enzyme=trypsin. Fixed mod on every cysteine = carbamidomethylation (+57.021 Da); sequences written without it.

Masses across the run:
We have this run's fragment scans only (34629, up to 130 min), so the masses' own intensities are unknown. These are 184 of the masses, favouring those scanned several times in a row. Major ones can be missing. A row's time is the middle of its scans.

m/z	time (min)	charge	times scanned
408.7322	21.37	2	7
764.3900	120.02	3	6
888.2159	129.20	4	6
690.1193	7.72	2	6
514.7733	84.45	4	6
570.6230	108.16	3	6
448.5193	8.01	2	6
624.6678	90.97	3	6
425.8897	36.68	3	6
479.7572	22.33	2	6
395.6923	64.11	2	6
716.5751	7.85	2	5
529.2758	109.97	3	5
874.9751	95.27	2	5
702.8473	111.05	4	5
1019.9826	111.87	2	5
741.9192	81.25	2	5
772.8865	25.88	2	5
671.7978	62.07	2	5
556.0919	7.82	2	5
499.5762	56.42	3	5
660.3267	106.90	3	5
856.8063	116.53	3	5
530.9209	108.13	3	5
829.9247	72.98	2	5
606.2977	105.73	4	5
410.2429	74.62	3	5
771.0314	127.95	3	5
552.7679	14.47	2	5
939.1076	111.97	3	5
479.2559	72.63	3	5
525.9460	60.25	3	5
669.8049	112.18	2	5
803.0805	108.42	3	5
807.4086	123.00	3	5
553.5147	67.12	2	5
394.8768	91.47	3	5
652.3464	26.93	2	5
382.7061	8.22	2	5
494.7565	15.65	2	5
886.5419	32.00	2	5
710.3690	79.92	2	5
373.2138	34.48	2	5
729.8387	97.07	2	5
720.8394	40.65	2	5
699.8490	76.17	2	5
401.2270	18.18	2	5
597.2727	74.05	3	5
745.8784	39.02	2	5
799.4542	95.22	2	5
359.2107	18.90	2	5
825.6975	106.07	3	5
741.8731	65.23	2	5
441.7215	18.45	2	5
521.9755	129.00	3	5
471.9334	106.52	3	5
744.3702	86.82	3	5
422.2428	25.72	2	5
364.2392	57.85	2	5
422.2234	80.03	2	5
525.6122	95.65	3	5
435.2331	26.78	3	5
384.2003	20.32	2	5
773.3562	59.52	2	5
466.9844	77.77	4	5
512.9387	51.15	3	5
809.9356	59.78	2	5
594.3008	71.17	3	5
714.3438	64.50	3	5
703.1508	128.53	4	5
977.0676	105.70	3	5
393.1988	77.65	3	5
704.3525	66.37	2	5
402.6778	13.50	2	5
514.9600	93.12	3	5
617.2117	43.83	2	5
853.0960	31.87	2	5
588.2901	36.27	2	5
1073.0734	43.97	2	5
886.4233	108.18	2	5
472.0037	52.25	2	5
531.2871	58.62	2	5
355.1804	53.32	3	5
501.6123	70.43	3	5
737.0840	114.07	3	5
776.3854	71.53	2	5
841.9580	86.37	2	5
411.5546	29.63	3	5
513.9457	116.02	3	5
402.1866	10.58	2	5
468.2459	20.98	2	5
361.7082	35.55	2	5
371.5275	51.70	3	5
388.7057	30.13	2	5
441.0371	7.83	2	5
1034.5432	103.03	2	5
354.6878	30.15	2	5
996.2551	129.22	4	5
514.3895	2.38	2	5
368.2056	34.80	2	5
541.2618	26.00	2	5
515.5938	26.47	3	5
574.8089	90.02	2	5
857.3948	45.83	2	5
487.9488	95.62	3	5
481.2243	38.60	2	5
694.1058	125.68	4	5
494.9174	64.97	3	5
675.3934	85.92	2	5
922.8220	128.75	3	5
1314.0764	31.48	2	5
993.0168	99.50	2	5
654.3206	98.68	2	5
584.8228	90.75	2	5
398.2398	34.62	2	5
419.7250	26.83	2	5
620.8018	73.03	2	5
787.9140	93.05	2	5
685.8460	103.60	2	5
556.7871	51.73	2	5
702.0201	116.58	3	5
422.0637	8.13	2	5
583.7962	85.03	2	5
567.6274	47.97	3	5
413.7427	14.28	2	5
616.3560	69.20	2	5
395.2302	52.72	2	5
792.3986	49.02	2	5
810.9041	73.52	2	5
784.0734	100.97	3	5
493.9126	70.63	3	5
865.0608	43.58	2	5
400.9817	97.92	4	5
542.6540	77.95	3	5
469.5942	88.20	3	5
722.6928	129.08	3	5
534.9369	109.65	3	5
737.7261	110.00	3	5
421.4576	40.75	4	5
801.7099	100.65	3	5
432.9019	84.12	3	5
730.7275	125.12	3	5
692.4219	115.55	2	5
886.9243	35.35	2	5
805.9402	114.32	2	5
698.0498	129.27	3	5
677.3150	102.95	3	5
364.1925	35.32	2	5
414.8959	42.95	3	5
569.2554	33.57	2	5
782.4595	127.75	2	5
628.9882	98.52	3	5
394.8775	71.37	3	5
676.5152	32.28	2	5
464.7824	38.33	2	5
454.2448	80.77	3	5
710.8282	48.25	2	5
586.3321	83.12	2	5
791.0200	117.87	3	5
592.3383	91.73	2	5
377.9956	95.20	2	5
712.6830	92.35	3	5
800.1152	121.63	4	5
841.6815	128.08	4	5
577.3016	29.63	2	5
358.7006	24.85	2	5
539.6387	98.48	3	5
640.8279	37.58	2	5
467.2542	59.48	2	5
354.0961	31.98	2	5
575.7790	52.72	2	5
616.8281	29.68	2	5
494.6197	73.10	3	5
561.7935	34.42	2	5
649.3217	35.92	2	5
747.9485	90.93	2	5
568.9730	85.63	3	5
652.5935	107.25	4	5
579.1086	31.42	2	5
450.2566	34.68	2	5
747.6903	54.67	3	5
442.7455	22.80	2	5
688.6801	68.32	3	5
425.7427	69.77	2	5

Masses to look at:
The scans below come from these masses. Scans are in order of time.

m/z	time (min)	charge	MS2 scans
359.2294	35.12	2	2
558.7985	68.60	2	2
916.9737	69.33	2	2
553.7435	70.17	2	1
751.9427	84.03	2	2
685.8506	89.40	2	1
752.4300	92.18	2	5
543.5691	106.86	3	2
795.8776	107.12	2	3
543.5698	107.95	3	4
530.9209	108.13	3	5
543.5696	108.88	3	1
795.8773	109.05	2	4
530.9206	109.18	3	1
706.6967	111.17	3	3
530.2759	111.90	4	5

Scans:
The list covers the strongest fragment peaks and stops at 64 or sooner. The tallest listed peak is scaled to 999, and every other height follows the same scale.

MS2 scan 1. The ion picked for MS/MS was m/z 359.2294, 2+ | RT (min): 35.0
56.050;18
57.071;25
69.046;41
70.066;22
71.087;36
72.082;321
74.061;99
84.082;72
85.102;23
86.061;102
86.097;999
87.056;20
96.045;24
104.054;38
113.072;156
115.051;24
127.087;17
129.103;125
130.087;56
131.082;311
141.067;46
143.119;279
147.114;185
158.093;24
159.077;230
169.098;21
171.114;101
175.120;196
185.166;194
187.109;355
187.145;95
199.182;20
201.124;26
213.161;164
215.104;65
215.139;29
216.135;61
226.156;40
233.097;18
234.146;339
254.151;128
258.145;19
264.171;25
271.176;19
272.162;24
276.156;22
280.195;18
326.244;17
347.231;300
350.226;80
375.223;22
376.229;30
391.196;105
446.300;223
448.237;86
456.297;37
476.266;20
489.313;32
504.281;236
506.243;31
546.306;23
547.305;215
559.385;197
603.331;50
Candidate: GTLVLSK [0.98]
Assigned peaks:
56.050;18 ?
57.071;25 ?
69.046;41 ?
70.066;22 ?
71.087;36 ?
72.082;321 Imm-V
74.061;99 Imm-T
84.082;72 Imm-K-NH3
85.102;23 ?
86.061;102 ?
86.097;999 Imm-L/I
87.056;20 ?
96.045;24 ?
104.054;38 ?
113.072;156 ?
115.051;24 ?
127.087;17 ?
129.103;125 y1-H2O
130.087;56 y1-NH3
131.082;311 a2
141.067;46 b2-H2O
143.119;279 ?
147.114;185 y1
158.093;24 ?
159.077;230 b2
169.098;21 ?
171.114;101 ?
175.120;196 ?
185.166;194 int LV-CO
187.109;355 ?
187.145;95 ?
199.182;20 ?
201.124;26 int LS
213.161;164 int LV
215.104;65 ?
215.139;29 y4-NH3²⁺
216.135;61 y2-H2O
226.156;40 ?
233.097;18 ?
234.146;339 y2
254.151;128 b3-H2O
258.145;19 ?
264.171;25 ?
271.176;19 ?
272.162;24 b3
276.156;22 ?
280.195;18 y5²⁺
326.244;17 int LVL
347.231;300 y3
350.226;80 prec-H2O²⁺
375.223;22 ?
376.229;30 ?
391.196;105 ?
446.300;223 y4
448.237;86 ?
456.297;37 ?
476.266;20 ?
489.313;32 ?
504.281;236 ?
506.243;31 ?
546.306;23 ?
547.305;215 ?
559.385;197 y5
603.331;50 ?

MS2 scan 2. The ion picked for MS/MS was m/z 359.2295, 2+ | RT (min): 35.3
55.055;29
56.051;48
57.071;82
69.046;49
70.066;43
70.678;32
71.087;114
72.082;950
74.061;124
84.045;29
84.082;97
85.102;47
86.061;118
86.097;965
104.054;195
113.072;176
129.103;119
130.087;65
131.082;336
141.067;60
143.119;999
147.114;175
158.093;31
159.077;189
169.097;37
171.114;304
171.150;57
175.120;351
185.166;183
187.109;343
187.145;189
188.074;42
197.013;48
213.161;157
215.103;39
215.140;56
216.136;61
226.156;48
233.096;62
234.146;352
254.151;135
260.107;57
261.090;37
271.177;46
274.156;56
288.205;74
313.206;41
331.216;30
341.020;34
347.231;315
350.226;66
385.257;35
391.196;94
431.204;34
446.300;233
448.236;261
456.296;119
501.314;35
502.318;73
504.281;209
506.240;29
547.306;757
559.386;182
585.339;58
The same precursor as scan 1 and at about the same time. The peaks in common include scan 1's b2, y1, y2, y3, y4 and y5.
Candidate: GTLVLSK [0.98]
Assigned peaks:
55.055;29 ?
56.051;48 ?
57.071;82 ?
69.046;49 ?
70.066;43 ?
70.678;32 ?
71.087;114 ?
72.082;950 Imm-V
74.061;124 Imm-T
84.045;29 ?
84.082;97 Imm-K-NH3
85.102;47 ?
86.061;118 ?
86.097;965 Imm-L/I
104.054;195 ?
113.072;176 ?
129.103;119 y1-H2O
130.087;65 y1-NH3
131.082;336 a2
141.067;60 b2-H2O
143.119;999 ?
147.114;175 y1
158.093;31 ?
159.077;189 b2
169.097;37 ?
171.114;304 ?
171.150;57 ?
175.120;351 ?
185.166;183 ?
187.109;343 ?
187.145;189 ?
188.074;42 ?
197.013;48 ?
213.161;157 ?
215.103;39 ?
215.140;56 y4-NH3²⁺
216.136;61 y2-H2O
226.156;48 ?
233.096;62 ?
234.146;352 y2
254.151;135 b3-H2O
260.107;57 ?
261.090;37 ?
271.177;46 ?
274.156;56 ?
288.205;74 ?
313.206;41 ?
331.216;30 ?
341.020;34 ?
347.231;315 y3
350.226;66 prec-H2O²⁺
385.257;35 ?
391.196;94 ?
431.204;34 ?
446.300;233 y4
448.236;261 ?
456.296;119 ?
501.314;35 ?
502.318;73 ?
504.281;209 ?
506.240;29 ?
547.306;757 ?
559.386;182 y5
585.339;58 ?

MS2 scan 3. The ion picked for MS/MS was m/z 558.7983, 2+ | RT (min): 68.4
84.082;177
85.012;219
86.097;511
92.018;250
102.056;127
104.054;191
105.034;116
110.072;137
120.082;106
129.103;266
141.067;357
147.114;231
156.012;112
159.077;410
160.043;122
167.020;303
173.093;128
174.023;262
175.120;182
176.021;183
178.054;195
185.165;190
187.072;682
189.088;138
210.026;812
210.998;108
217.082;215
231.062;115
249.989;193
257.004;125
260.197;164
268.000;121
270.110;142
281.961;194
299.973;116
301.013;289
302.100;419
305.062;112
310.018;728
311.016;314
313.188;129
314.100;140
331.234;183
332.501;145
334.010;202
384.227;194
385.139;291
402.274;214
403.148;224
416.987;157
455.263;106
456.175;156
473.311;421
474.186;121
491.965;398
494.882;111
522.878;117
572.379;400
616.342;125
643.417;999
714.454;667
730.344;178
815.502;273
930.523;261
Candidate: ADDTAAVAAALK [0.99]
Assigned peaks:
84.082;177 Imm-K-NH3
85.012;219 ?
86.097;511 Imm-L/I
92.018;250 ?
102.056;127 ?
104.054;191 ?
105.034;116 ?
110.072;137 ?
120.082;106 ?
129.103;266 y1-H2O
141.067;357 ?
147.114;231 y1
156.012;112 ?
159.077;410 a2
160.043;122 ?
167.020;303 ?
173.093;128 int TA
174.023;262 ?
175.120;182 ?
176.021;183 ?
178.054;195 ?
185.165;190 ?
187.072;682 b2
189.088;138 int DT-CO
210.026;812 ?
210.998;108 ?
217.082;215 int DT
231.062;115 int DD
249.989;193 ?
257.004;125 ?
260.197;164 y2
268.000;121 ?
270.110;142 ?
281.961;194 ?
299.973;116 ?
301.013;289 ?
302.100;419 b3
305.062;112 ?
310.018;728 ?
311.016;314 ?
313.188;129 int AAVA
314.100;140 ?
331.234;183 y3
332.501;145 ?
334.010;202 ?
384.227;194 ?
385.139;291 b4-H2O
402.274;214 y4
403.148;224 b4
416.987;157 ?
455.263;106 ?
456.175;156 b5-H2O
473.311;421 y5
474.186;121 b5
491.965;398 ?
494.882;111 ?
522.878;117 ?
572.379;400 y6
616.342;125 ?
643.417;999 y7
714.454;667 y8
730.344;178 ?
815.502;273 y9
930.523;261 y10

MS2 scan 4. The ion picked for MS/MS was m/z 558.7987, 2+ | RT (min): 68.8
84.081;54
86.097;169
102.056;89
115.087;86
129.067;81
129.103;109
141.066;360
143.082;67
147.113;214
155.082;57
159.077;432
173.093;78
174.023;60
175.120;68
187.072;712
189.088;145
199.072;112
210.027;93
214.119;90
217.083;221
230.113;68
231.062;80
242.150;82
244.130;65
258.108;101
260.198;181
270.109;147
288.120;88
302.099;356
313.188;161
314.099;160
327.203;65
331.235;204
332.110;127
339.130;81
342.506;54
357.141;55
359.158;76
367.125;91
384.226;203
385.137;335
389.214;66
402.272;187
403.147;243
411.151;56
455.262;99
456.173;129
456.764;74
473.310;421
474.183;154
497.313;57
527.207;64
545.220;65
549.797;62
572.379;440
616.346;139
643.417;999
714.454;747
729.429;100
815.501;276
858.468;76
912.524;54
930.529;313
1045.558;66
Same precursor as scan 3 and at about the same time. The peaks in common include that scan's y3, y4, y5, y6, y7, y8, y9 and y10.
Candidate: ADDTAAVAAALK [0.99]
Assigned peaks:
84.081;54 Imm-K-NH3
86.097;169 Imm-L/I
102.056;89 ?
115.087;86 int AA-CO
129.067;81 ?
129.103;109 y1-H2O
141.066;360 ?
143.082;67 int AA
147.113;214 y1
155.082;57 int TA-H2O
159.077;432 a2
173.093;78 int TA
174.023;60 ?
175.120;68 ?
187.072;712 b2
189.088;145 int DT-CO
199.072;112 int DT-H2O
210.027;93 ?
214.119;90 int AAA
217.083;221 int DT
230.113;68 ?
231.062;80 int DD
242.150;82 int AAV
244.130;65 int TAA
258.108;101 ?
260.198;181 y2
270.109;147 int DTA-H2O
288.120;88 int DTA
302.099;356 b3
313.188;161 int AAVA
314.099;160 int DDT-H2O
327.203;65 int AAAL
331.235;204 y3
332.110;127 int DDT
339.130;81 ?
342.506;54 ?
357.141;55 ?
359.158;76 int DTAA
367.125;91 ?
384.226;203 ?
385.137;335 b4-H2O
389.214;66 ?
402.272;187 y4
403.147;243 b4
411.151;56 ?
455.262;99 ?
456.173;129 b5-H2O
456.764;74 y10-H2O²⁺
473.310;421 y5
474.183;154 b5
497.313;57 ?
527.207;64 b6-H2O
545.220;65 b6
549.797;62 prec-H2O²⁺
572.379;440 y6
616.346;139 ?
643.417;999 y7
714.454;747 y8
729.429;100 ?
815.501;276 y9
858.468;76 ?
912.524;54 y10-H2O
930.529;313 y10
1045.558;66 y11

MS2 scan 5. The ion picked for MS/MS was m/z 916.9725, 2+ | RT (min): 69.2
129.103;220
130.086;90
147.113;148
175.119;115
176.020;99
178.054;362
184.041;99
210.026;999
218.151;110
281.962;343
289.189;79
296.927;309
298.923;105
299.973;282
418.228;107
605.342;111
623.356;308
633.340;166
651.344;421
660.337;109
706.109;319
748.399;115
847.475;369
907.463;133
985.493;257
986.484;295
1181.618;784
Candidate: IIEASHPVPDAN(+0.98)GLEAAK [0.65]; alternatively IIEASHPVPDANGLEAAK picked at isotope +1 [0.25]
A deamidated peptide is hard to tell from a heavier isotope of the unmodified one.
Assigned peaks (best match):
129.103;220 y1-H2O
130.086;90 y1-NH3
147.113;148 y1
175.119;115 ?
176.020;99 ?
178.054;362 ?
184.041;99 ?
210.026;999 ?
218.151;110 y2
281.962;343 ?
289.189;79 y3
296.927;309 ?
298.923;105 ?
299.973;282 ?
418.228;107 y4
605.342;111 ?
623.356;308 a6
633.340;166 b6-H2O
651.344;421 b6
660.337;109 y13²⁺
706.109;319 ?
748.399;115 b7
847.475;369 b8
907.463;133 ?
985.493;257 ?
986.484;295 y10
1181.618;784 ?

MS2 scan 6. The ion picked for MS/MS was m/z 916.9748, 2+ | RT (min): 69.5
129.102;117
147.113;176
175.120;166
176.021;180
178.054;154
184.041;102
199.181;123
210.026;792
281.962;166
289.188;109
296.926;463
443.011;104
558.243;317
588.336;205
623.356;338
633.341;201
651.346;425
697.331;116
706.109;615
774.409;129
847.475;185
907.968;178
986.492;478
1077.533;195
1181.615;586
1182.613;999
Candidate: IIEASHPVPDAN(+0.98)GLEAAK [0.85]
Assigned peaks:
129.102;117 y1-H2O
147.113;176 y1
175.120;166 ?
176.021;180 ?
178.054;154 ?
184.041;102 ?
199.181;123 a2
210.026;792 ?
281.962;166 ?
289.188;109 y3
296.926;463 ?
443.011;104 ?
558.243;317 ?
588.336;205 y6
623.356;338 a6
633.341;201 b6-H2O
651.346;425 b6
697.331;116 ?
706.109;615 ?
774.409;129 y8
847.475;185 b8
907.968;178 prec-H2O²⁺
986.492;478 y10
1077.533;195 ?
1181.615;586 ?
1182.613;999 y12

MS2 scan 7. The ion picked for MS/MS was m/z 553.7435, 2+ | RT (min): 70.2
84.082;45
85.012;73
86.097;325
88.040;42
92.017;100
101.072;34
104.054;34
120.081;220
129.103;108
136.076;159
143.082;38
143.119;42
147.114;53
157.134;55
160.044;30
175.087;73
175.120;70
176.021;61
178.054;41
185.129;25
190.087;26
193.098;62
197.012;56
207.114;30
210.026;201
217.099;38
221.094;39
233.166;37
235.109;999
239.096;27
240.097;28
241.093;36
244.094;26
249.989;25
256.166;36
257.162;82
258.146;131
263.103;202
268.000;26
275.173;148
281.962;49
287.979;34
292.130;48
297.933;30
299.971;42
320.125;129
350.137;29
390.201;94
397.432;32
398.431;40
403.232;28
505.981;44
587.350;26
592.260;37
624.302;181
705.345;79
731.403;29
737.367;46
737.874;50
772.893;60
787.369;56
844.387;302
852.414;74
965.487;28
Candidate: DFGYAYDQK [0.99]
Assigned peaks:
84.082;45 Imm-K-NH3
85.012;73 ?
86.097;325 ?
88.040;42 a1
92.017;100 ?
101.072;34 Imm-Q
104.054;34 ?
120.081;220 Imm-F
129.103;108 y1-H2O
136.076;159 Imm-Y
143.082;38 ?
143.119;42 ?
147.114;53 y1
157.134;55 ?
160.044;30 ?
175.087;73 ?
175.120;70 ?
176.021;61 ?
178.054;41 ?
185.129;25 ?
190.087;26 ?
193.098;62 int GY-CO
197.012;56 ?
207.114;30 ?
210.026;201 ?
217.099;38 ?
221.094;39 int GY
233.166;37 ?
235.109;999 a2
239.096;27 ?
240.097;28 ?
241.093;36 ?
244.094;26 int DQ
249.989;25 ?
256.166;36 ?
257.162;82 y2-H2O
258.146;131 y2-NH3
263.103;202 b2
268.000;26 ?
275.173;148 y2
281.962;49 ?
287.979;34 ?
292.130;48 a3
297.933;30 ?
299.971;42 ?
320.125;129 b3
350.137;29 int AYD
390.201;94 y3
397.432;32 ?
398.431;40 ?
403.232;28 ?
505.981;44 ?
587.350;26 ?
592.260;37 ?
624.302;181 y5
705.345;79 ?
731.403;29 ?
737.367;46 ?
737.874;50 ?
772.893;60 ?
787.369;56 y6
844.387;302 y7
852.414;74 ?
965.487;28 ?
Probably mixed in: AALFIDDSQK, charge 2, m/z 554.29; its peaks: 143.082 = b2 | 256.166 = b3 | 592.260 = y5 | 705.345 = y6 | 852.414 = y7

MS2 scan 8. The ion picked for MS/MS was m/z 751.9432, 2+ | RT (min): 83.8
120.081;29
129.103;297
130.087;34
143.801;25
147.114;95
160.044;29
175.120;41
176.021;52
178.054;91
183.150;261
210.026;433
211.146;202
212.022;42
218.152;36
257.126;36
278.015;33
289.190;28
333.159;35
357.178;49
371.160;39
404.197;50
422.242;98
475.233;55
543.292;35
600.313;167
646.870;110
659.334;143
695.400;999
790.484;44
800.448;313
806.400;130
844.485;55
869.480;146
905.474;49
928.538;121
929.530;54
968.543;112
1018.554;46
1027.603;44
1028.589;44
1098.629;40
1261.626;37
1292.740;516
Candidate: LPPGGIVGVIGPNGAGK [0.90]
Assigned peaks:
120.081;29 ?
129.103;297 y1-H2O
130.087;34 y1-NH3
143.801;25 ?
147.114;95 y1
160.044;29 ?
175.120;41 ?
176.021;52 ?
178.054;91 ?
183.150;261 a2
210.026;433 ?
211.146;202 b2
212.022;42 ?
218.152;36 ?
257.126;36 ?
278.015;33 ?
289.190;28 ?
333.159;35 ?
357.178;49 ?
371.160;39 ?
404.197;50 ?
422.242;98 b5
475.233;55 ?
543.292;35 y6
600.313;167 y7
646.870;110 y15²⁺
659.334;143 ?
695.400;999 y16²⁺
790.484;44 b9
800.448;313 ?
806.400;130 ?
844.485;55 ?
869.480;146 y10
905.474;49 ?
928.538;121 ?
929.530;54 ?
968.543;112 y11
1018.554;46 ?
1027.603;44 ?
1028.589;44 ?
1098.629;40 ?
1261.626;37 ?
1292.740;516 y15
Probably mixed in: KIDQLVFPSADAAK, charge 2, m/z 751.91; its peaks: 218.152 = y2 | 289.190 = y3 | 659.334 = y7 | 905.474 = y9 | 1028.589 = b9

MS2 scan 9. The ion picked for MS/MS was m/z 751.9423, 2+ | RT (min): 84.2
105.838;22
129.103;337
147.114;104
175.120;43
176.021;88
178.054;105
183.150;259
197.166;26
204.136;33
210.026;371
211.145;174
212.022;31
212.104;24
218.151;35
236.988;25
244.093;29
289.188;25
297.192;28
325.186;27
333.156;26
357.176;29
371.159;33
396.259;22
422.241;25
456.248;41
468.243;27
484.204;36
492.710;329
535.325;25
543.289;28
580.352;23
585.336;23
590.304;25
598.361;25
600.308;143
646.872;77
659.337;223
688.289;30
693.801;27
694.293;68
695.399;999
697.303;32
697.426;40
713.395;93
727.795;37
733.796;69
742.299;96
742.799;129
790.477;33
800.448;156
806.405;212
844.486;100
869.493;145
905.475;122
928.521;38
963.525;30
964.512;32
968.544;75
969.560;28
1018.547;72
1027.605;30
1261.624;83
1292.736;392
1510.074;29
The same precursor as scan 8 and at about the same time. Recurring here: that scan's y1, y6, y7, y10, y11, y15, y15²⁺ and y16²⁺.
Candidate: LPPGGIVGVIGPNGAGK [0.90]
Assigned peaks:
105.838;22 ?
129.103;337 y1-H2O
147.114;104 y1
175.120;43 ?
176.021;88 ?
178.054;105 ?
183.150;259 a2
197.166;26 ?
204.136;33 y2
210.026;371 ?
211.145;174 b2
212.022;31 ?
212.104;24 int PN
218.151;35 ?
236.988;25 ?
244.093;29 ?
289.188;25 ?
297.192;28 ?
325.186;27 int PGGI
333.156;26 ?
357.176;29 ?
371.159;33 ?
396.259;22 ?
422.241;25 b5
456.248;41 ?
468.243;27 ?
484.204;36 ?
492.710;329 ?
535.325;25 b6
543.289;28 y6
580.352;23 ?
585.336;23 ?
590.304;25 ?
598.361;25 ?
600.308;143 y7
646.872;77 y15²⁺
659.337;223 ?
688.289;30 ?
693.801;27 ?
694.293;68 ?
695.399;999 y16²⁺
697.303;32 ?
697.426;40 ?
713.395;93 y8
727.795;37 ?
733.796;69 ?
742.299;96 ?
742.799;129 ?
790.477;33 b9
800.448;156 ?
806.405;212 ?
844.486;100 ?
869.493;145 y10
905.475;122 ?
928.521;38 ?
963.525;30 ?
964.512;32 ?
968.544;75 y11
969.560;28 ?
1018.547;72 ?
1027.605;30 ?
1261.624;83 ?
1292.736;392 y15
1510.074;29 ?
Probably mixed in: KIDQLVFPSADAAK, charge 2, m/z 751.91; its peaks: 218.151 = y2 | 289.188 = y3 | 598.361 = b5 | 659.337 = y7 | 697.426 = b6 | 806.405 = y8 | 905.475 = y9

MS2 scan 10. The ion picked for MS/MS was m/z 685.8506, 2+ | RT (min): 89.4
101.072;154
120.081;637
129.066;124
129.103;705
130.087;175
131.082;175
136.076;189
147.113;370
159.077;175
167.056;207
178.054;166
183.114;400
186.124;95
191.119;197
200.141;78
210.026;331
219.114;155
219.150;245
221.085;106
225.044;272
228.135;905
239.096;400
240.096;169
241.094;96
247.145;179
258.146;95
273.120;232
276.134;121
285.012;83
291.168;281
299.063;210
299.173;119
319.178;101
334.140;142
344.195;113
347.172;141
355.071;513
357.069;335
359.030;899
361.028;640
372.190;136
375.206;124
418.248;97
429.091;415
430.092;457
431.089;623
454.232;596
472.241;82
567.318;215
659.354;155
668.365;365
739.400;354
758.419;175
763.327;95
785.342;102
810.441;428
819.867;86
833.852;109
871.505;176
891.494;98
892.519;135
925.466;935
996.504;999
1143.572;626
Candidate: GAVFADAATLYGSK [0.99]
Assigned peaks:
101.072;154 a2
120.081;637 Imm-F
129.066;124 b2
129.103;705 y1-H2O
130.087;175 y1-NH3
131.082;175 ?
136.076;189 Imm-Y
147.113;370 y1
159.077;175 ?
167.056;207 ?
178.054;166 ?
183.114;400 ?
186.124;95 ?
191.119;197 int FA-CO
200.141;78 a3
210.026;331 ?
219.114;155 int FA
219.150;245 int VF-CO
221.085;106 ?
225.044;272 ?
228.135;905 b3
239.096;400 ?
240.096;169 ?
241.094;96 ?
247.145;179 int VF
258.146;95 ?
273.120;232 ?
276.134;121 ?
285.012;83 ?
291.168;281 y3
299.063;210 ?
299.173;119 ?
319.178;101 ?
334.140;142 int FAD
344.195;113 ?
347.172;141 ?
355.071;513 ?
357.069;335 ?
359.030;899 ?
361.028;640 ?
372.190;136 ?
375.206;124 b4
418.248;97 ?
429.091;415 ?
430.092;457 ?
431.089;623 ?
454.232;596 y4
472.241;82 ?
567.318;215 y5
659.354;155 ?
668.365;365 y6
739.400;354 y7
758.419;175 ?
763.327;95 ?
785.342;102 ?
810.441;428 y8
819.867;86 ?
833.852;109 ?
871.505;176 ?
891.494;98 ?
892.519;135 ?
925.466;935 y9
996.504;999 y10
1143.572;626 y11

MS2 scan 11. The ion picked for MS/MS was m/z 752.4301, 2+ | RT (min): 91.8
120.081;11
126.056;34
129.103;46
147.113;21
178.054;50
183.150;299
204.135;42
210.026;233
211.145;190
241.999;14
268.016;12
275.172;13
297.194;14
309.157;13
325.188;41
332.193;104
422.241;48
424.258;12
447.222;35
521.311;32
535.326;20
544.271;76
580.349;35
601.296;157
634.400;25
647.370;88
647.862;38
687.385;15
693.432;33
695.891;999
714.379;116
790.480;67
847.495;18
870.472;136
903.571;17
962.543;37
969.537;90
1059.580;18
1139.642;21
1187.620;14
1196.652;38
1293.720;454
Against scan 8, this peptide measures about 0.97 Da heavier. The peaks in common include that scan's b2, b5, b9 and y1. Shifted by that mass: scan 8's y6 to 544.271, y7 to 601.296, y10 to 870.472, y11 to 969.537, y15 to 1293.720.
Candidate: LPPGGIVGVIGPN(+0.98)GAGK [0.99]
Assigned peaks:
120.081;11 ?
126.056;34 ?
129.103;46 y1-H2O
147.113;21 y1
178.054;50 ?
183.150;299 a2
204.135;42 y2
210.026;233 ?
211.145;190 b2
241.999;14 ?
268.016;12 ?
275.172;13 y3
297.194;14 ?
309.157;13 int PPGG
325.188;41 int PGGI
332.193;104 y4
422.241;48 b5
424.258;12 int PGGIV
447.222;35 y5
521.311;32 int PPGGIV
535.326;20 b6
544.271;76 y6
580.349;35 ?
601.296;157 y7
634.400;25 b7
647.370;88 y15²⁺
647.862;38 ?
687.385;15 y16-NH3²⁺
693.432;33 ?
695.891;999 y16²⁺
714.379;116 y8
790.480;67 b9
847.495;18 ?
870.472;136 y10
903.571;17 b10
962.543;37 ?
969.537;90 y11
1059.580;18 ?
1139.642;21 y13
1187.620;14 ?
1196.652;38 ?
1293.720;454 y15

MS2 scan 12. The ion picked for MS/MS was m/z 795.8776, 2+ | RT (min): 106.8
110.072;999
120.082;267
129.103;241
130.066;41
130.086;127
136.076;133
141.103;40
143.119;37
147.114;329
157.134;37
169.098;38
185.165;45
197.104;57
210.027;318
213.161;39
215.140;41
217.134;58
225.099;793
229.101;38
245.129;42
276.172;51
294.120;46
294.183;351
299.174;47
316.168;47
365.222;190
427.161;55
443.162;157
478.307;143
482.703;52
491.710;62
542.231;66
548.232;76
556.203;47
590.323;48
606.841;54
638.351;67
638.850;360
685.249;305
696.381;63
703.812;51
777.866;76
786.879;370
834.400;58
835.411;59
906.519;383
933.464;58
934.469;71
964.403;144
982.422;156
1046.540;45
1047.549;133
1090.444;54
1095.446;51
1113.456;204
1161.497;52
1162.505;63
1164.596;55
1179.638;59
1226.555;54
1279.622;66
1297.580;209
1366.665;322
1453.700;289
Candidate: HSSDEEPLSMLAFK [0.99]
Assigned peaks:
110.072;999 Imm-H
120.082;267 Imm-F
129.103;241 y1-H2O
130.066;41 ?
130.086;127 y1-NH3
136.076;133 ?
141.103;40 ?
143.119;37 ?
147.114;329 y1
157.134;37 ?
169.098;38 ?
185.165;45 ?
197.104;57 a2
210.027;318 ?
213.161;39 ?
215.140;41 ?
217.134;58 ?
225.099;793 b2
229.101;38 ?
245.129;42 ?
276.172;51 y2-H2O
294.120;46 b3-H2O
294.183;351 y2
299.174;47 ?
316.168;47 ?
365.222;190 y3
427.161;55 b4
443.162;157 ?
478.307;143 y4
482.703;52 b9-H2O²⁺
491.710;62 b9²⁺
542.231;66 ?
548.232;76 b10-H2O²⁺
556.203;47 b5
590.323;48 ?
606.841;54 ?
638.351;67 ?
638.850;360 ?
685.249;305 b6
696.381;63 y6
703.812;51 ?
777.866;76 ?
786.879;370 prec-H2O²⁺
834.400;58 ?
835.411;59 ?
906.519;383 y8
933.464;58 ?
934.469;71 ?
964.403;144 b9-H2O
982.422;156 b9
1046.540;45 ?
1047.549;133 ?
1090.444;54 ?
1095.446;51 b10-H2O
1113.456;204 b10
1161.497;52 ?
1162.505;63 ?
1164.596;55 y10
1179.638;59 ?
1226.555;54 b11
1279.622;66 y11
1297.580;209 b12
1366.665;322 y12
1453.700;289 y13

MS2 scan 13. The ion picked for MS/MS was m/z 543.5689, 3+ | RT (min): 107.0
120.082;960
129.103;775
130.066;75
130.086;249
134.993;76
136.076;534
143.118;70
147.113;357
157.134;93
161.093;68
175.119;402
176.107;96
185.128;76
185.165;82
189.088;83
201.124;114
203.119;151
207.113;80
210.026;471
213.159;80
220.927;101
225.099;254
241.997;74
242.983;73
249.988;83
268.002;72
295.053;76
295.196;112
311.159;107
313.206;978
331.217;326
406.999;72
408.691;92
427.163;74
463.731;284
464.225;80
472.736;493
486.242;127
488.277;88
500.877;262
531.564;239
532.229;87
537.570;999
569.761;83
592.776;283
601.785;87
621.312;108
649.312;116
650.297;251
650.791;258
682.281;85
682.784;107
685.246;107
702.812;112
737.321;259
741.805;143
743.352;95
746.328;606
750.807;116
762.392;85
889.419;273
Candidate: no reliable match

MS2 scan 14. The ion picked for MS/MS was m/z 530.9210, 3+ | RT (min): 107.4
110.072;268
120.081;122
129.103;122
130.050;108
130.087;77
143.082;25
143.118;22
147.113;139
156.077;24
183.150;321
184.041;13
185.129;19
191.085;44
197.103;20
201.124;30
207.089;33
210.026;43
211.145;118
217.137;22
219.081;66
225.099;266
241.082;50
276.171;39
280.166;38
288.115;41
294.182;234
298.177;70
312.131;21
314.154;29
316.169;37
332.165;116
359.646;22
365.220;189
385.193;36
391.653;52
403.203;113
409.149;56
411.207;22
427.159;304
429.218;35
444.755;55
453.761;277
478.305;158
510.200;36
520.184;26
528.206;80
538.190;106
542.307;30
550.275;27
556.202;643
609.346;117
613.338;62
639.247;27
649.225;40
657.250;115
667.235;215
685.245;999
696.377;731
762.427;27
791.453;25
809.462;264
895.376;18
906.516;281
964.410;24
Same neutral mass as scan 12, in a different charge state. Recurring here: scan 12's b5, b6, y1, y2, y3, y4, y6 and y8.
Candidate: HSSDEEPLSMLAFK [0.99]
Assigned peaks:
110.072;268 Imm-H
120.081;122 Imm-F
129.103;122 y1-H2O
130.050;108 ?
130.087;77 y1-NH3
143.082;25 ?
143.118;22 ?
147.113;139 y1
156.077;24 ?
183.150;321 int PL-CO
184.041;13 ?
185.129;19 int LA
191.085;44 int SM-CO
197.103;20 a2
201.124;30 int LS
207.089;33 b2-H2O
210.026;43 ?
211.145;118 int PL
217.137;22 ?
219.081;66 int SM
225.099;266 b2
241.082;50 ?
276.171;39 y2-H2O
280.166;38 int PLS-H2O
288.115;41 ?
294.182;234 y2
298.177;70 int PLS
312.131;21 b3
314.154;29 int LSM-H2O
316.169;37 int MLA
332.165;116 int LSM
359.646;22 ?
365.220;189 y3
385.193;36 ?
391.653;52 b7²⁺
403.203;113 int SMLA
409.149;56 b4-H2O
411.207;22 ?
427.159;304 b4
429.218;35 int PLSM
444.755;55 y8-H2O²⁺
453.761;277 y8²⁺
478.305;158 y4
510.200;36 ?
520.184;26 ?
528.206;80 a5
538.190;106 b5-H2O
542.307;30 int PLSML
550.275;27 ?
556.202;643 b5
609.346;117 y5
613.338;62 int PLSMLA
639.247;27 ?
649.225;40 ?
657.250;115 a6
667.235;215 b6-H2O
685.245;999 b6
696.377;731 y6
762.427;27 ?
791.453;25 y7-H2O
809.462;264 y7
895.376;18 b8
906.516;281 y8
964.410;24 b9-H2O

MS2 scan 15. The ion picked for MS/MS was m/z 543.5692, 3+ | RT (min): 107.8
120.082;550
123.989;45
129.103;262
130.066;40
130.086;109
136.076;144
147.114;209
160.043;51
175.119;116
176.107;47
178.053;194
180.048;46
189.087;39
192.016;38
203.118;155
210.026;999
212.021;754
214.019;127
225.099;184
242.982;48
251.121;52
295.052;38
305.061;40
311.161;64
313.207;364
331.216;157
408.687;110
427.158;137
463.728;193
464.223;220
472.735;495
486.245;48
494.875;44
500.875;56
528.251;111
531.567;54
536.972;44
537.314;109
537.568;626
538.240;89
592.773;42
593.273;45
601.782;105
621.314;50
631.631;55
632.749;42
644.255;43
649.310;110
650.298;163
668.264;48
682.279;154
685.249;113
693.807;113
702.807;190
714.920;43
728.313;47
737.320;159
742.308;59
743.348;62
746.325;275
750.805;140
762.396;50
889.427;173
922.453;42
Candidate: no reliable match

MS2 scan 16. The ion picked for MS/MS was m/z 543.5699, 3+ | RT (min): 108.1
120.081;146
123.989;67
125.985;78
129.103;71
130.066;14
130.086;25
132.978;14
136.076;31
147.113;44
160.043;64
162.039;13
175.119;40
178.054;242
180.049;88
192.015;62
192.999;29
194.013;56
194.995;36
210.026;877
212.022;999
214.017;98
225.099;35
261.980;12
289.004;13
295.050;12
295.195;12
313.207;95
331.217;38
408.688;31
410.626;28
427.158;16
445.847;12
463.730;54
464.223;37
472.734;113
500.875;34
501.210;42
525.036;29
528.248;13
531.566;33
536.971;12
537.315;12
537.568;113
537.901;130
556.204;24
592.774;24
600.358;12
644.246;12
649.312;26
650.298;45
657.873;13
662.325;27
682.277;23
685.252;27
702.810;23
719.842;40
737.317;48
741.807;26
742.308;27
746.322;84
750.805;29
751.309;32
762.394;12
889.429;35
Candidate: no reliable match

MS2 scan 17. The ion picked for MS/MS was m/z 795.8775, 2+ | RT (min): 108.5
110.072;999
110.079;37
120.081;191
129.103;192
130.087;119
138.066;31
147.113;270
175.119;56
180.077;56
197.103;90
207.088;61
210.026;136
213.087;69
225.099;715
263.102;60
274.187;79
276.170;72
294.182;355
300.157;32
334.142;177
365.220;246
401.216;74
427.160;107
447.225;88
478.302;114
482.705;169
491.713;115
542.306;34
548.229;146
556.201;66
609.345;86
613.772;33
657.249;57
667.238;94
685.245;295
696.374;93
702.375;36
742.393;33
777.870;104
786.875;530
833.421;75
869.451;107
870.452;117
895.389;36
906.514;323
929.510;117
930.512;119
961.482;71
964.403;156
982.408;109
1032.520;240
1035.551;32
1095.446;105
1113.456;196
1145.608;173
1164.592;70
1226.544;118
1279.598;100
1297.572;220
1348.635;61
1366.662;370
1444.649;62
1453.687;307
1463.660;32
Same precursor as scan 12, but 2 min later. Shared peaks include scan 12's y2, y3, y4, y6, y8, y10, y12 and y13.
Candidate: HSSDEEPLSMLAFK [0.99]
Assigned peaks:
110.072;999 Imm-H
110.079;37 ?
120.081;191 Imm-F
129.103;192 y1-H2O
130.087;119 y1-NH3
138.066;31 ?
147.113;270 y1
175.119;56 ?
180.077;56 ?
197.103;90 a2
207.088;61 b2-H2O
210.026;136 ?
213.087;69 ?
225.099;715 b2
263.102;60 ?
274.187;79 ?
276.170;72 y2-H2O
294.182;355 y2
300.157;32 ?
334.142;177 ?
365.220;246 y3
401.216;74 ?
427.160;107 b4
447.225;88 ?
478.302;114 y4
482.705;169 b9-H2O²⁺
491.713;115 b9²⁺
542.306;34 int PLSML
548.229;146 b10-H2O²⁺
556.201;66 b5
609.345;86 y5
613.772;33 b11²⁺
657.249;57 a6
667.238;94 b6-H2O
685.245;295 b6
696.374;93 y6
702.375;36 ?
742.393;33 ?
777.870;104 ?
786.875;530 prec-H2O²⁺
833.421;75 ?
869.451;107 ?
870.452;117 ?
895.389;36 b8
906.514;323 y8
929.510;117 ?
930.512;119 ?
961.482;71 ?
964.403;156 b9-H2O
982.408;109 b9
1032.520;240 ?
1035.551;32 y9
1095.446;105 b10-H2O
1113.456;196 b10
1145.608;173 ?
1164.592;70 y10
1226.544;118 b11
1279.598;100 ?
1297.572;220 b12
1348.635;61 y12-H2O
1366.662;370 y12
1444.649;62 b13
1453.687;307 y13
1463.660;32 ?

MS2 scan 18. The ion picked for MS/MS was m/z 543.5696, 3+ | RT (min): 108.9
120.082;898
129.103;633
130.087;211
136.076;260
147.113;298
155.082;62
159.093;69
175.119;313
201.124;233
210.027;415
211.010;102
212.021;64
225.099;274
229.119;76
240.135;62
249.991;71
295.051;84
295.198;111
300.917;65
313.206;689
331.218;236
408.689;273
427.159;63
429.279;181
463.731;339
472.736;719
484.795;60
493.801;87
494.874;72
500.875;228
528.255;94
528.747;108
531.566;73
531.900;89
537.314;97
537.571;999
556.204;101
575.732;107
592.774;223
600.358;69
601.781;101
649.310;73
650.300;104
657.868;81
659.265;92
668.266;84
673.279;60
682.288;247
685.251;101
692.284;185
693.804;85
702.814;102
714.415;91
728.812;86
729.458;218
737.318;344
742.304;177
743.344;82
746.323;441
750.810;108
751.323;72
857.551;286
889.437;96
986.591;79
Candidate: unknown

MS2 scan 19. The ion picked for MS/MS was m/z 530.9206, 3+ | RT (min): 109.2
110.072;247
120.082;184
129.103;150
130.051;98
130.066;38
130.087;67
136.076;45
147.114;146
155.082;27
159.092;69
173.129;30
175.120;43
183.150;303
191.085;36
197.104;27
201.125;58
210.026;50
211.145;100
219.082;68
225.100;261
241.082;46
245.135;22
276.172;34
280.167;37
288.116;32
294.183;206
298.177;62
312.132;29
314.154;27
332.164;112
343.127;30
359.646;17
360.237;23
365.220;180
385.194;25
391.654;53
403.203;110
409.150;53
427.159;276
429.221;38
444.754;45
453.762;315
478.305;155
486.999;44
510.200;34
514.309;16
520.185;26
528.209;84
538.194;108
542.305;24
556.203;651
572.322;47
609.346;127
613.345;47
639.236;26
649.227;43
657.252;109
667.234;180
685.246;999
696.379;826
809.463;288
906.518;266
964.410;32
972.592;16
The same neutral mass as scan 17, in a different charge state. Shared peaks include scan 17's b6, y1, y2, y3, y4, y5, y6 and y8.
Candidate: HSSDEEPLSMLAFK [0.99]
Assigned peaks:
110.072;247 Imm-H
120.082;184 Imm-F
129.103;150 y1-H2O
130.051;98 ?
130.066;38 ?
130.087;67 y1-NH3
136.076;45 ?
147.114;146 y1
155.082;27 ?
159.092;69 ?
173.129;30 int LS-CO
175.120;43 ?
183.150;303 int PL-CO
191.085;36 int SM-CO
197.104;27 a2
201.125;58 int LS
210.026;50 ?
211.145;100 int PL
219.082;68 int SM
225.100;261 b2
241.082;46 ?
245.135;22 int ML
276.172;34 y2-H2O
280.167;37 int PLS-H2O
288.116;32 ?
294.183;206 y2
298.177;62 int PLS
312.132;29 b3
314.154;27 int LSM-H2O
332.164;112 int LSM
343.127;30 b6²⁺
359.646;17 ?
360.237;23 ?
365.220;180 y3
385.194;25 ?
391.654;53 b7²⁺
403.203;110 int SMLA
409.150;53 b4-H2O
427.159;276 b4
429.221;38 int PLSM
444.754;45 y8-H2O²⁺
453.762;315 y8²⁺
478.305;155 y4
486.999;44 ?
510.200;34 ?
514.309;16 ?
520.185;26 ?
528.209;84 a5
538.194;108 b5-H2O
542.305;24 int PLSML
556.203;651 b5
572.322;47 ?
609.346;127 y5
613.345;47 int PLSMLA
639.236;26 ?
649.227;43 ?
657.252;109 a6
667.234;180 b6-H2O
685.246;999 b6
696.379;826 y6
809.463;288 y7
906.518;266 y8
964.410;32 b9-H2O
972.592;16 ?

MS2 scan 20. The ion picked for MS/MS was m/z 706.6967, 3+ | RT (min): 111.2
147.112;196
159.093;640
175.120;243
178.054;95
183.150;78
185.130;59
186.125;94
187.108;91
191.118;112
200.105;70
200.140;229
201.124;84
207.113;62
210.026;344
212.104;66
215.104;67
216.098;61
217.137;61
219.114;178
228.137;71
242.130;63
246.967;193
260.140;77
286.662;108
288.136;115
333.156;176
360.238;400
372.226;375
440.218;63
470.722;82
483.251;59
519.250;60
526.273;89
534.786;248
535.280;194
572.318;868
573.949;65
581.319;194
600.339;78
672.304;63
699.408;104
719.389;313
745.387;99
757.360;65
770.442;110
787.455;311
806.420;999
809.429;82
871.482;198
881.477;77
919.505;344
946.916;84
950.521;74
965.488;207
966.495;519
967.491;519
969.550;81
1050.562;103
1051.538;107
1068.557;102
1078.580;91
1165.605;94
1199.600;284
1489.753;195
Candidate: WTNVKPQVDMISFPDGKR [0.99]
Assigned peaks:
147.112;196 ?
159.093;640 Imm-W
175.120;243 y1
178.054;95 ?
183.150;78 ?
185.130;59 ?
186.125;94 int GK
187.108;91 int VD-CO
191.118;112 ?
200.105;70 ?
200.140;229 int QV-CO
201.124;84 int IS
207.113;62 ?
210.026;344 ?
212.104;66 ?
215.104;67 int VD
216.098;61 int TN
217.137;61 ?
219.114;178 ?
228.137;71 int QV
242.130;63 ?
246.967;193 ?
260.140;77 a2
286.662;108 y5²⁺
288.136;115 b2
333.156;176 ?
360.238;400 y3
372.226;375 ?
440.218;63 int PQVD
470.722;82 ?
483.251;59 ?
519.250;60 ?
526.273;89 b9-NH3²⁺
534.786;248 b9²⁺
535.280;194 ?
572.318;868 y5
573.949;65 ?
581.319;194 ?
600.339;78 ?
672.304;63 ?
699.408;104 ?
719.389;313 y6
745.387;99 y13²⁺
757.360;65 ?
770.442;110 ?
787.455;311 ?
806.420;999 y7
809.429;82 y14²⁺
871.482;198 ?
881.477;77 ?
919.505;344 y8
946.916;84 ?
950.521;74 ?
965.488;207 ?
966.495;519 ?
967.491;519 ?
969.550;81 ?
1050.562;103 ?
1051.538;107 b9-NH3
1068.557;102 b9
1078.580;91 ?
1165.605;94 ?
1199.600;284 b10
1489.753;195 y13

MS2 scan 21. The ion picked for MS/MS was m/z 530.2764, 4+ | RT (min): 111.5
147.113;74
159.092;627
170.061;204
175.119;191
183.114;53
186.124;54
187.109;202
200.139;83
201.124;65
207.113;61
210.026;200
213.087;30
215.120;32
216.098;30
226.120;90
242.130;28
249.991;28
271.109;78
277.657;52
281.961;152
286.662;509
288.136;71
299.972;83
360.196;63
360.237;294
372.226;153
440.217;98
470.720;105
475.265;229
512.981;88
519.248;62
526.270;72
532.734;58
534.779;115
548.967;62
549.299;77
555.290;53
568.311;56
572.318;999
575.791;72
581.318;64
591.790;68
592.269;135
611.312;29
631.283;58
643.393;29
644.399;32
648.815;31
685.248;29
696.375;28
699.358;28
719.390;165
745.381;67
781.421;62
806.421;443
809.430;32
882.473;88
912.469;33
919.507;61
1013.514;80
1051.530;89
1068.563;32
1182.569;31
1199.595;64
Same neutral mass as scan 20, in a different charge state and at about the same time. Shared peaks include that scan's y3, y5, y5²⁺, y6, y7, y8, y13²⁺ and y14²⁺.
Candidate: WTNVKPQVDMISFPDGKR [0.99]
Assigned peaks:
147.113;74 ?
159.092;627 y4³⁺
170.061;204 ?
175.119;191 y1
183.114;53 int IS-H2O
186.124;54 int GK
187.109;202 ?
200.139;83 ?
201.124;65 int IS
207.113;61 ?
210.026;200 ?
213.087;30 int PD
215.120;32 ?
216.098;30 int TN
226.120;90 int PQ
242.130;28 ?
249.991;28 ?
271.109;78 ?
277.657;52 y5-H2O²⁺
281.961;152 ?
286.662;509 y5²⁺
288.136;71 b2
299.972;83 ?
360.196;63 y6²⁺
360.237;294 y3
372.226;153 ?
440.217;98 int PQVD
470.720;105 ?
475.265;229 y4
512.981;88 ?
519.248;62 ?
526.270;72 b9-NH3²⁺
532.734;58 ?
534.779;115 b9²⁺
548.967;62 ?
549.299;77 ?
555.290;53 y5-NH3
568.311;56 ?
572.318;999 y5
575.791;72 ?
581.318;64 ?
591.790;68 b10-NH3²⁺
592.269;135 ?
611.312;29 ?
631.283;58 ?
643.393;29 ?
644.399;32 ?
648.815;31 ?
685.248;29 ?
696.375;28 ?
699.358;28 ?
719.390;165 y6
745.381;67 y13²⁺
781.421;62 ?
806.421;443 y7
809.430;32 y14²⁺
882.473;88 ?
912.469;33 ?
919.507;61 y8
1013.514;80 ?
1051.530;89 b9-NH3
1068.563;32 b9
1182.569;31 b10-NH3
1199.595;64 b10

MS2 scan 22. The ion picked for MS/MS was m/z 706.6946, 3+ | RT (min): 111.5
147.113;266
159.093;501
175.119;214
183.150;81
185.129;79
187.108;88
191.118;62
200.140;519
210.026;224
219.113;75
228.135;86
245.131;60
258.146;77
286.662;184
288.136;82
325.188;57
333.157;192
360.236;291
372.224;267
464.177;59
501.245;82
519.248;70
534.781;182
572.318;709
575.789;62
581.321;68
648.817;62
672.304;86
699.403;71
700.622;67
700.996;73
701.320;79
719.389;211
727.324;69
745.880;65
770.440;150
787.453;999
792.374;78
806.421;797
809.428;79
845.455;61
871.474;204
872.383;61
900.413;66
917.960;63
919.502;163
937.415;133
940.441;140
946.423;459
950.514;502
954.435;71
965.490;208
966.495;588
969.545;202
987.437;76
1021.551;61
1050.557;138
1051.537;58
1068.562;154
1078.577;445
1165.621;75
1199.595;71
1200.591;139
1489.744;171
Same precursor as scan 20 and at about the same time. Recurring here: that scan's y3, y5, y5²⁺, y6, y7, y8, y13 and y14²⁺.
Candidate: WTNVKPQVDMISFPDGKR [0.90]
Assigned peaks:
147.113;266 ?
159.093;501 Imm-W
175.119;214 y1
183.150;81 ?
185.129;79 ?
187.108;88 ?
191.118;62 ?
200.140;519 ?
210.026;224 ?
219.113;75 ?
228.135;86 ?
245.131;60 ?
258.146;77 ?
286.662;184 y5²⁺
288.136;82 b2
325.188;57 int PQV
333.157;192 ?
360.236;291 y3
372.224;267 ?
464.177;59 ?
501.245;82 b4
519.248;70 ?
534.781;182 b9²⁺
572.318;709 y5
575.789;62 ?
581.321;68 ?
648.817;62 ?
672.304;86 ?
699.403;71 ?
700.622;67 ?
700.996;73 ?
701.320;79 ?
719.389;211 y6
727.324;69 ?
745.880;65 ?
770.440;150 ?
787.453;999 ?
792.374;78 ?
806.421;797 y7
809.428;79 y14²⁺
845.455;61 ?
871.474;204 ?
872.383;61 ?
900.413;66 ?
917.960;63 ?
919.502;163 y8
937.415;133 ?
940.441;140 ?
946.423;459 ?
950.514;502 ?
954.435;71 ?
965.490;208 ?
966.495;588 y17²⁺
969.545;202 ?
987.437;76 ?
1021.551;61 ?
1050.557;138 y9
1051.537;58 b9-NH3
1068.562;154 b9
1078.577;445 ?
1165.621;75 ?
1199.595;71 b10
1200.591;139 ?
1489.744;171 y13

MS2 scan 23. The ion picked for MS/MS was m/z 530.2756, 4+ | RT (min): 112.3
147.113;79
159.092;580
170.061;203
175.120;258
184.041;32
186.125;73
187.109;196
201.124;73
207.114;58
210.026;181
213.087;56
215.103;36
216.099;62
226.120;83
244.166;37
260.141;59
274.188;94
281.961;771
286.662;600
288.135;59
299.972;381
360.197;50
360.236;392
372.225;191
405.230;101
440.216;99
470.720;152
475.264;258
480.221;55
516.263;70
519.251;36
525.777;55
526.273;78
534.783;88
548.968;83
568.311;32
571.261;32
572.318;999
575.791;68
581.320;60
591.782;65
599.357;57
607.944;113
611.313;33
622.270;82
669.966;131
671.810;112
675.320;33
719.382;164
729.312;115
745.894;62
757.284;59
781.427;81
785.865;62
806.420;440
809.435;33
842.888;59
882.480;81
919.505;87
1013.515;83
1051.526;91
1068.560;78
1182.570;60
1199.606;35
Same precursor as scan 21. Shared peaks include scan 21's y4³⁺, y5, y5²⁺, y6, y6²⁺, y7, y8 and y14²⁺.
Candidate: WTNVKPQVDMISFPDGKR [0.99]
Assigned peaks:
147.113;79 ?
159.092;580 y4³⁺
170.061;203 ?
175.120;258 y1
184.041;32 ?
186.125;73 int GK
187.109;196 int VD-CO
201.124;73 int IS
207.114;58 ?
210.026;181 ?
213.087;56 int PD
215.103;36 int VD
216.099;62 int TN
226.120;83 int PQ
244.166;37 ?
260.141;59 a2
274.188;94 ?
281.961;771 ?
286.662;600 y5²⁺
288.135;59 b2
299.972;381 ?
360.197;50 y6²⁺
360.236;392 y3
372.225;191 ?
405.230;101 ?
440.216;99 int PQVD
470.720;152 ?
475.264;258 y4
480.221;55 ?
516.263;70 ?
519.251;36 ?
525.777;55 y9²⁺
526.273;78 b9-NH3²⁺
534.783;88 b9²⁺
548.968;83 ?
568.311;32 ?
571.261;32 int PQVDM
572.318;999 y5
575.791;68 ?
581.320;60 ?
591.782;65 b10-NH3²⁺
599.357;57 ?
607.944;113 ?
611.313;33 ?
622.270;82 ?
669.966;131 ?
671.810;112 ?
675.320;33 ?
719.382;164 y6
729.312;115 ?
745.894;62 ?
757.284;59 ?
781.427;81 ?
785.865;62 ?
806.420;440 y7
809.435;33 y14²⁺
842.888;59 ?
882.480;81 ?
919.505;87 y8
1013.515;83 ?
1051.526;91 b9-NH3
1068.560;78 b9
1182.570;60 b10-NH3
1199.606;35 b10

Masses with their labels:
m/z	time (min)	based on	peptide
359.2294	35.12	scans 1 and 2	GTLVLSK
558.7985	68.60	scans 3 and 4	ADDTAAVAAALK
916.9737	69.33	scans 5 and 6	IIEASHPVPDAN(+0.98)GLEAAK
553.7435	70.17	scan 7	DFGYAYDQK
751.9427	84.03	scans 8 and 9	LPPGGIVGVIGPNGAGK
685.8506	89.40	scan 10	GAVFADAATLYGSK
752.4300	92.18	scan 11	LPPGGIVGVIGPN(+0.98)GAGK
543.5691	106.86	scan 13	not assigned
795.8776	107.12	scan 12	HSSDEEPLSMLAFK
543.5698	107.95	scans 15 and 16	not assigned
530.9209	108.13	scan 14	HSSDEEPLSMLAFK
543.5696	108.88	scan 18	not assigned
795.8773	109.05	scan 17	HSSDEEPLSMLAFK
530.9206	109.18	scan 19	HSSDEEPLSMLAFK
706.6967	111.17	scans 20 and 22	WTNVKPQVDMISFPDGKR
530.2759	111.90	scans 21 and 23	WTNVKPQVDMISFPDGKR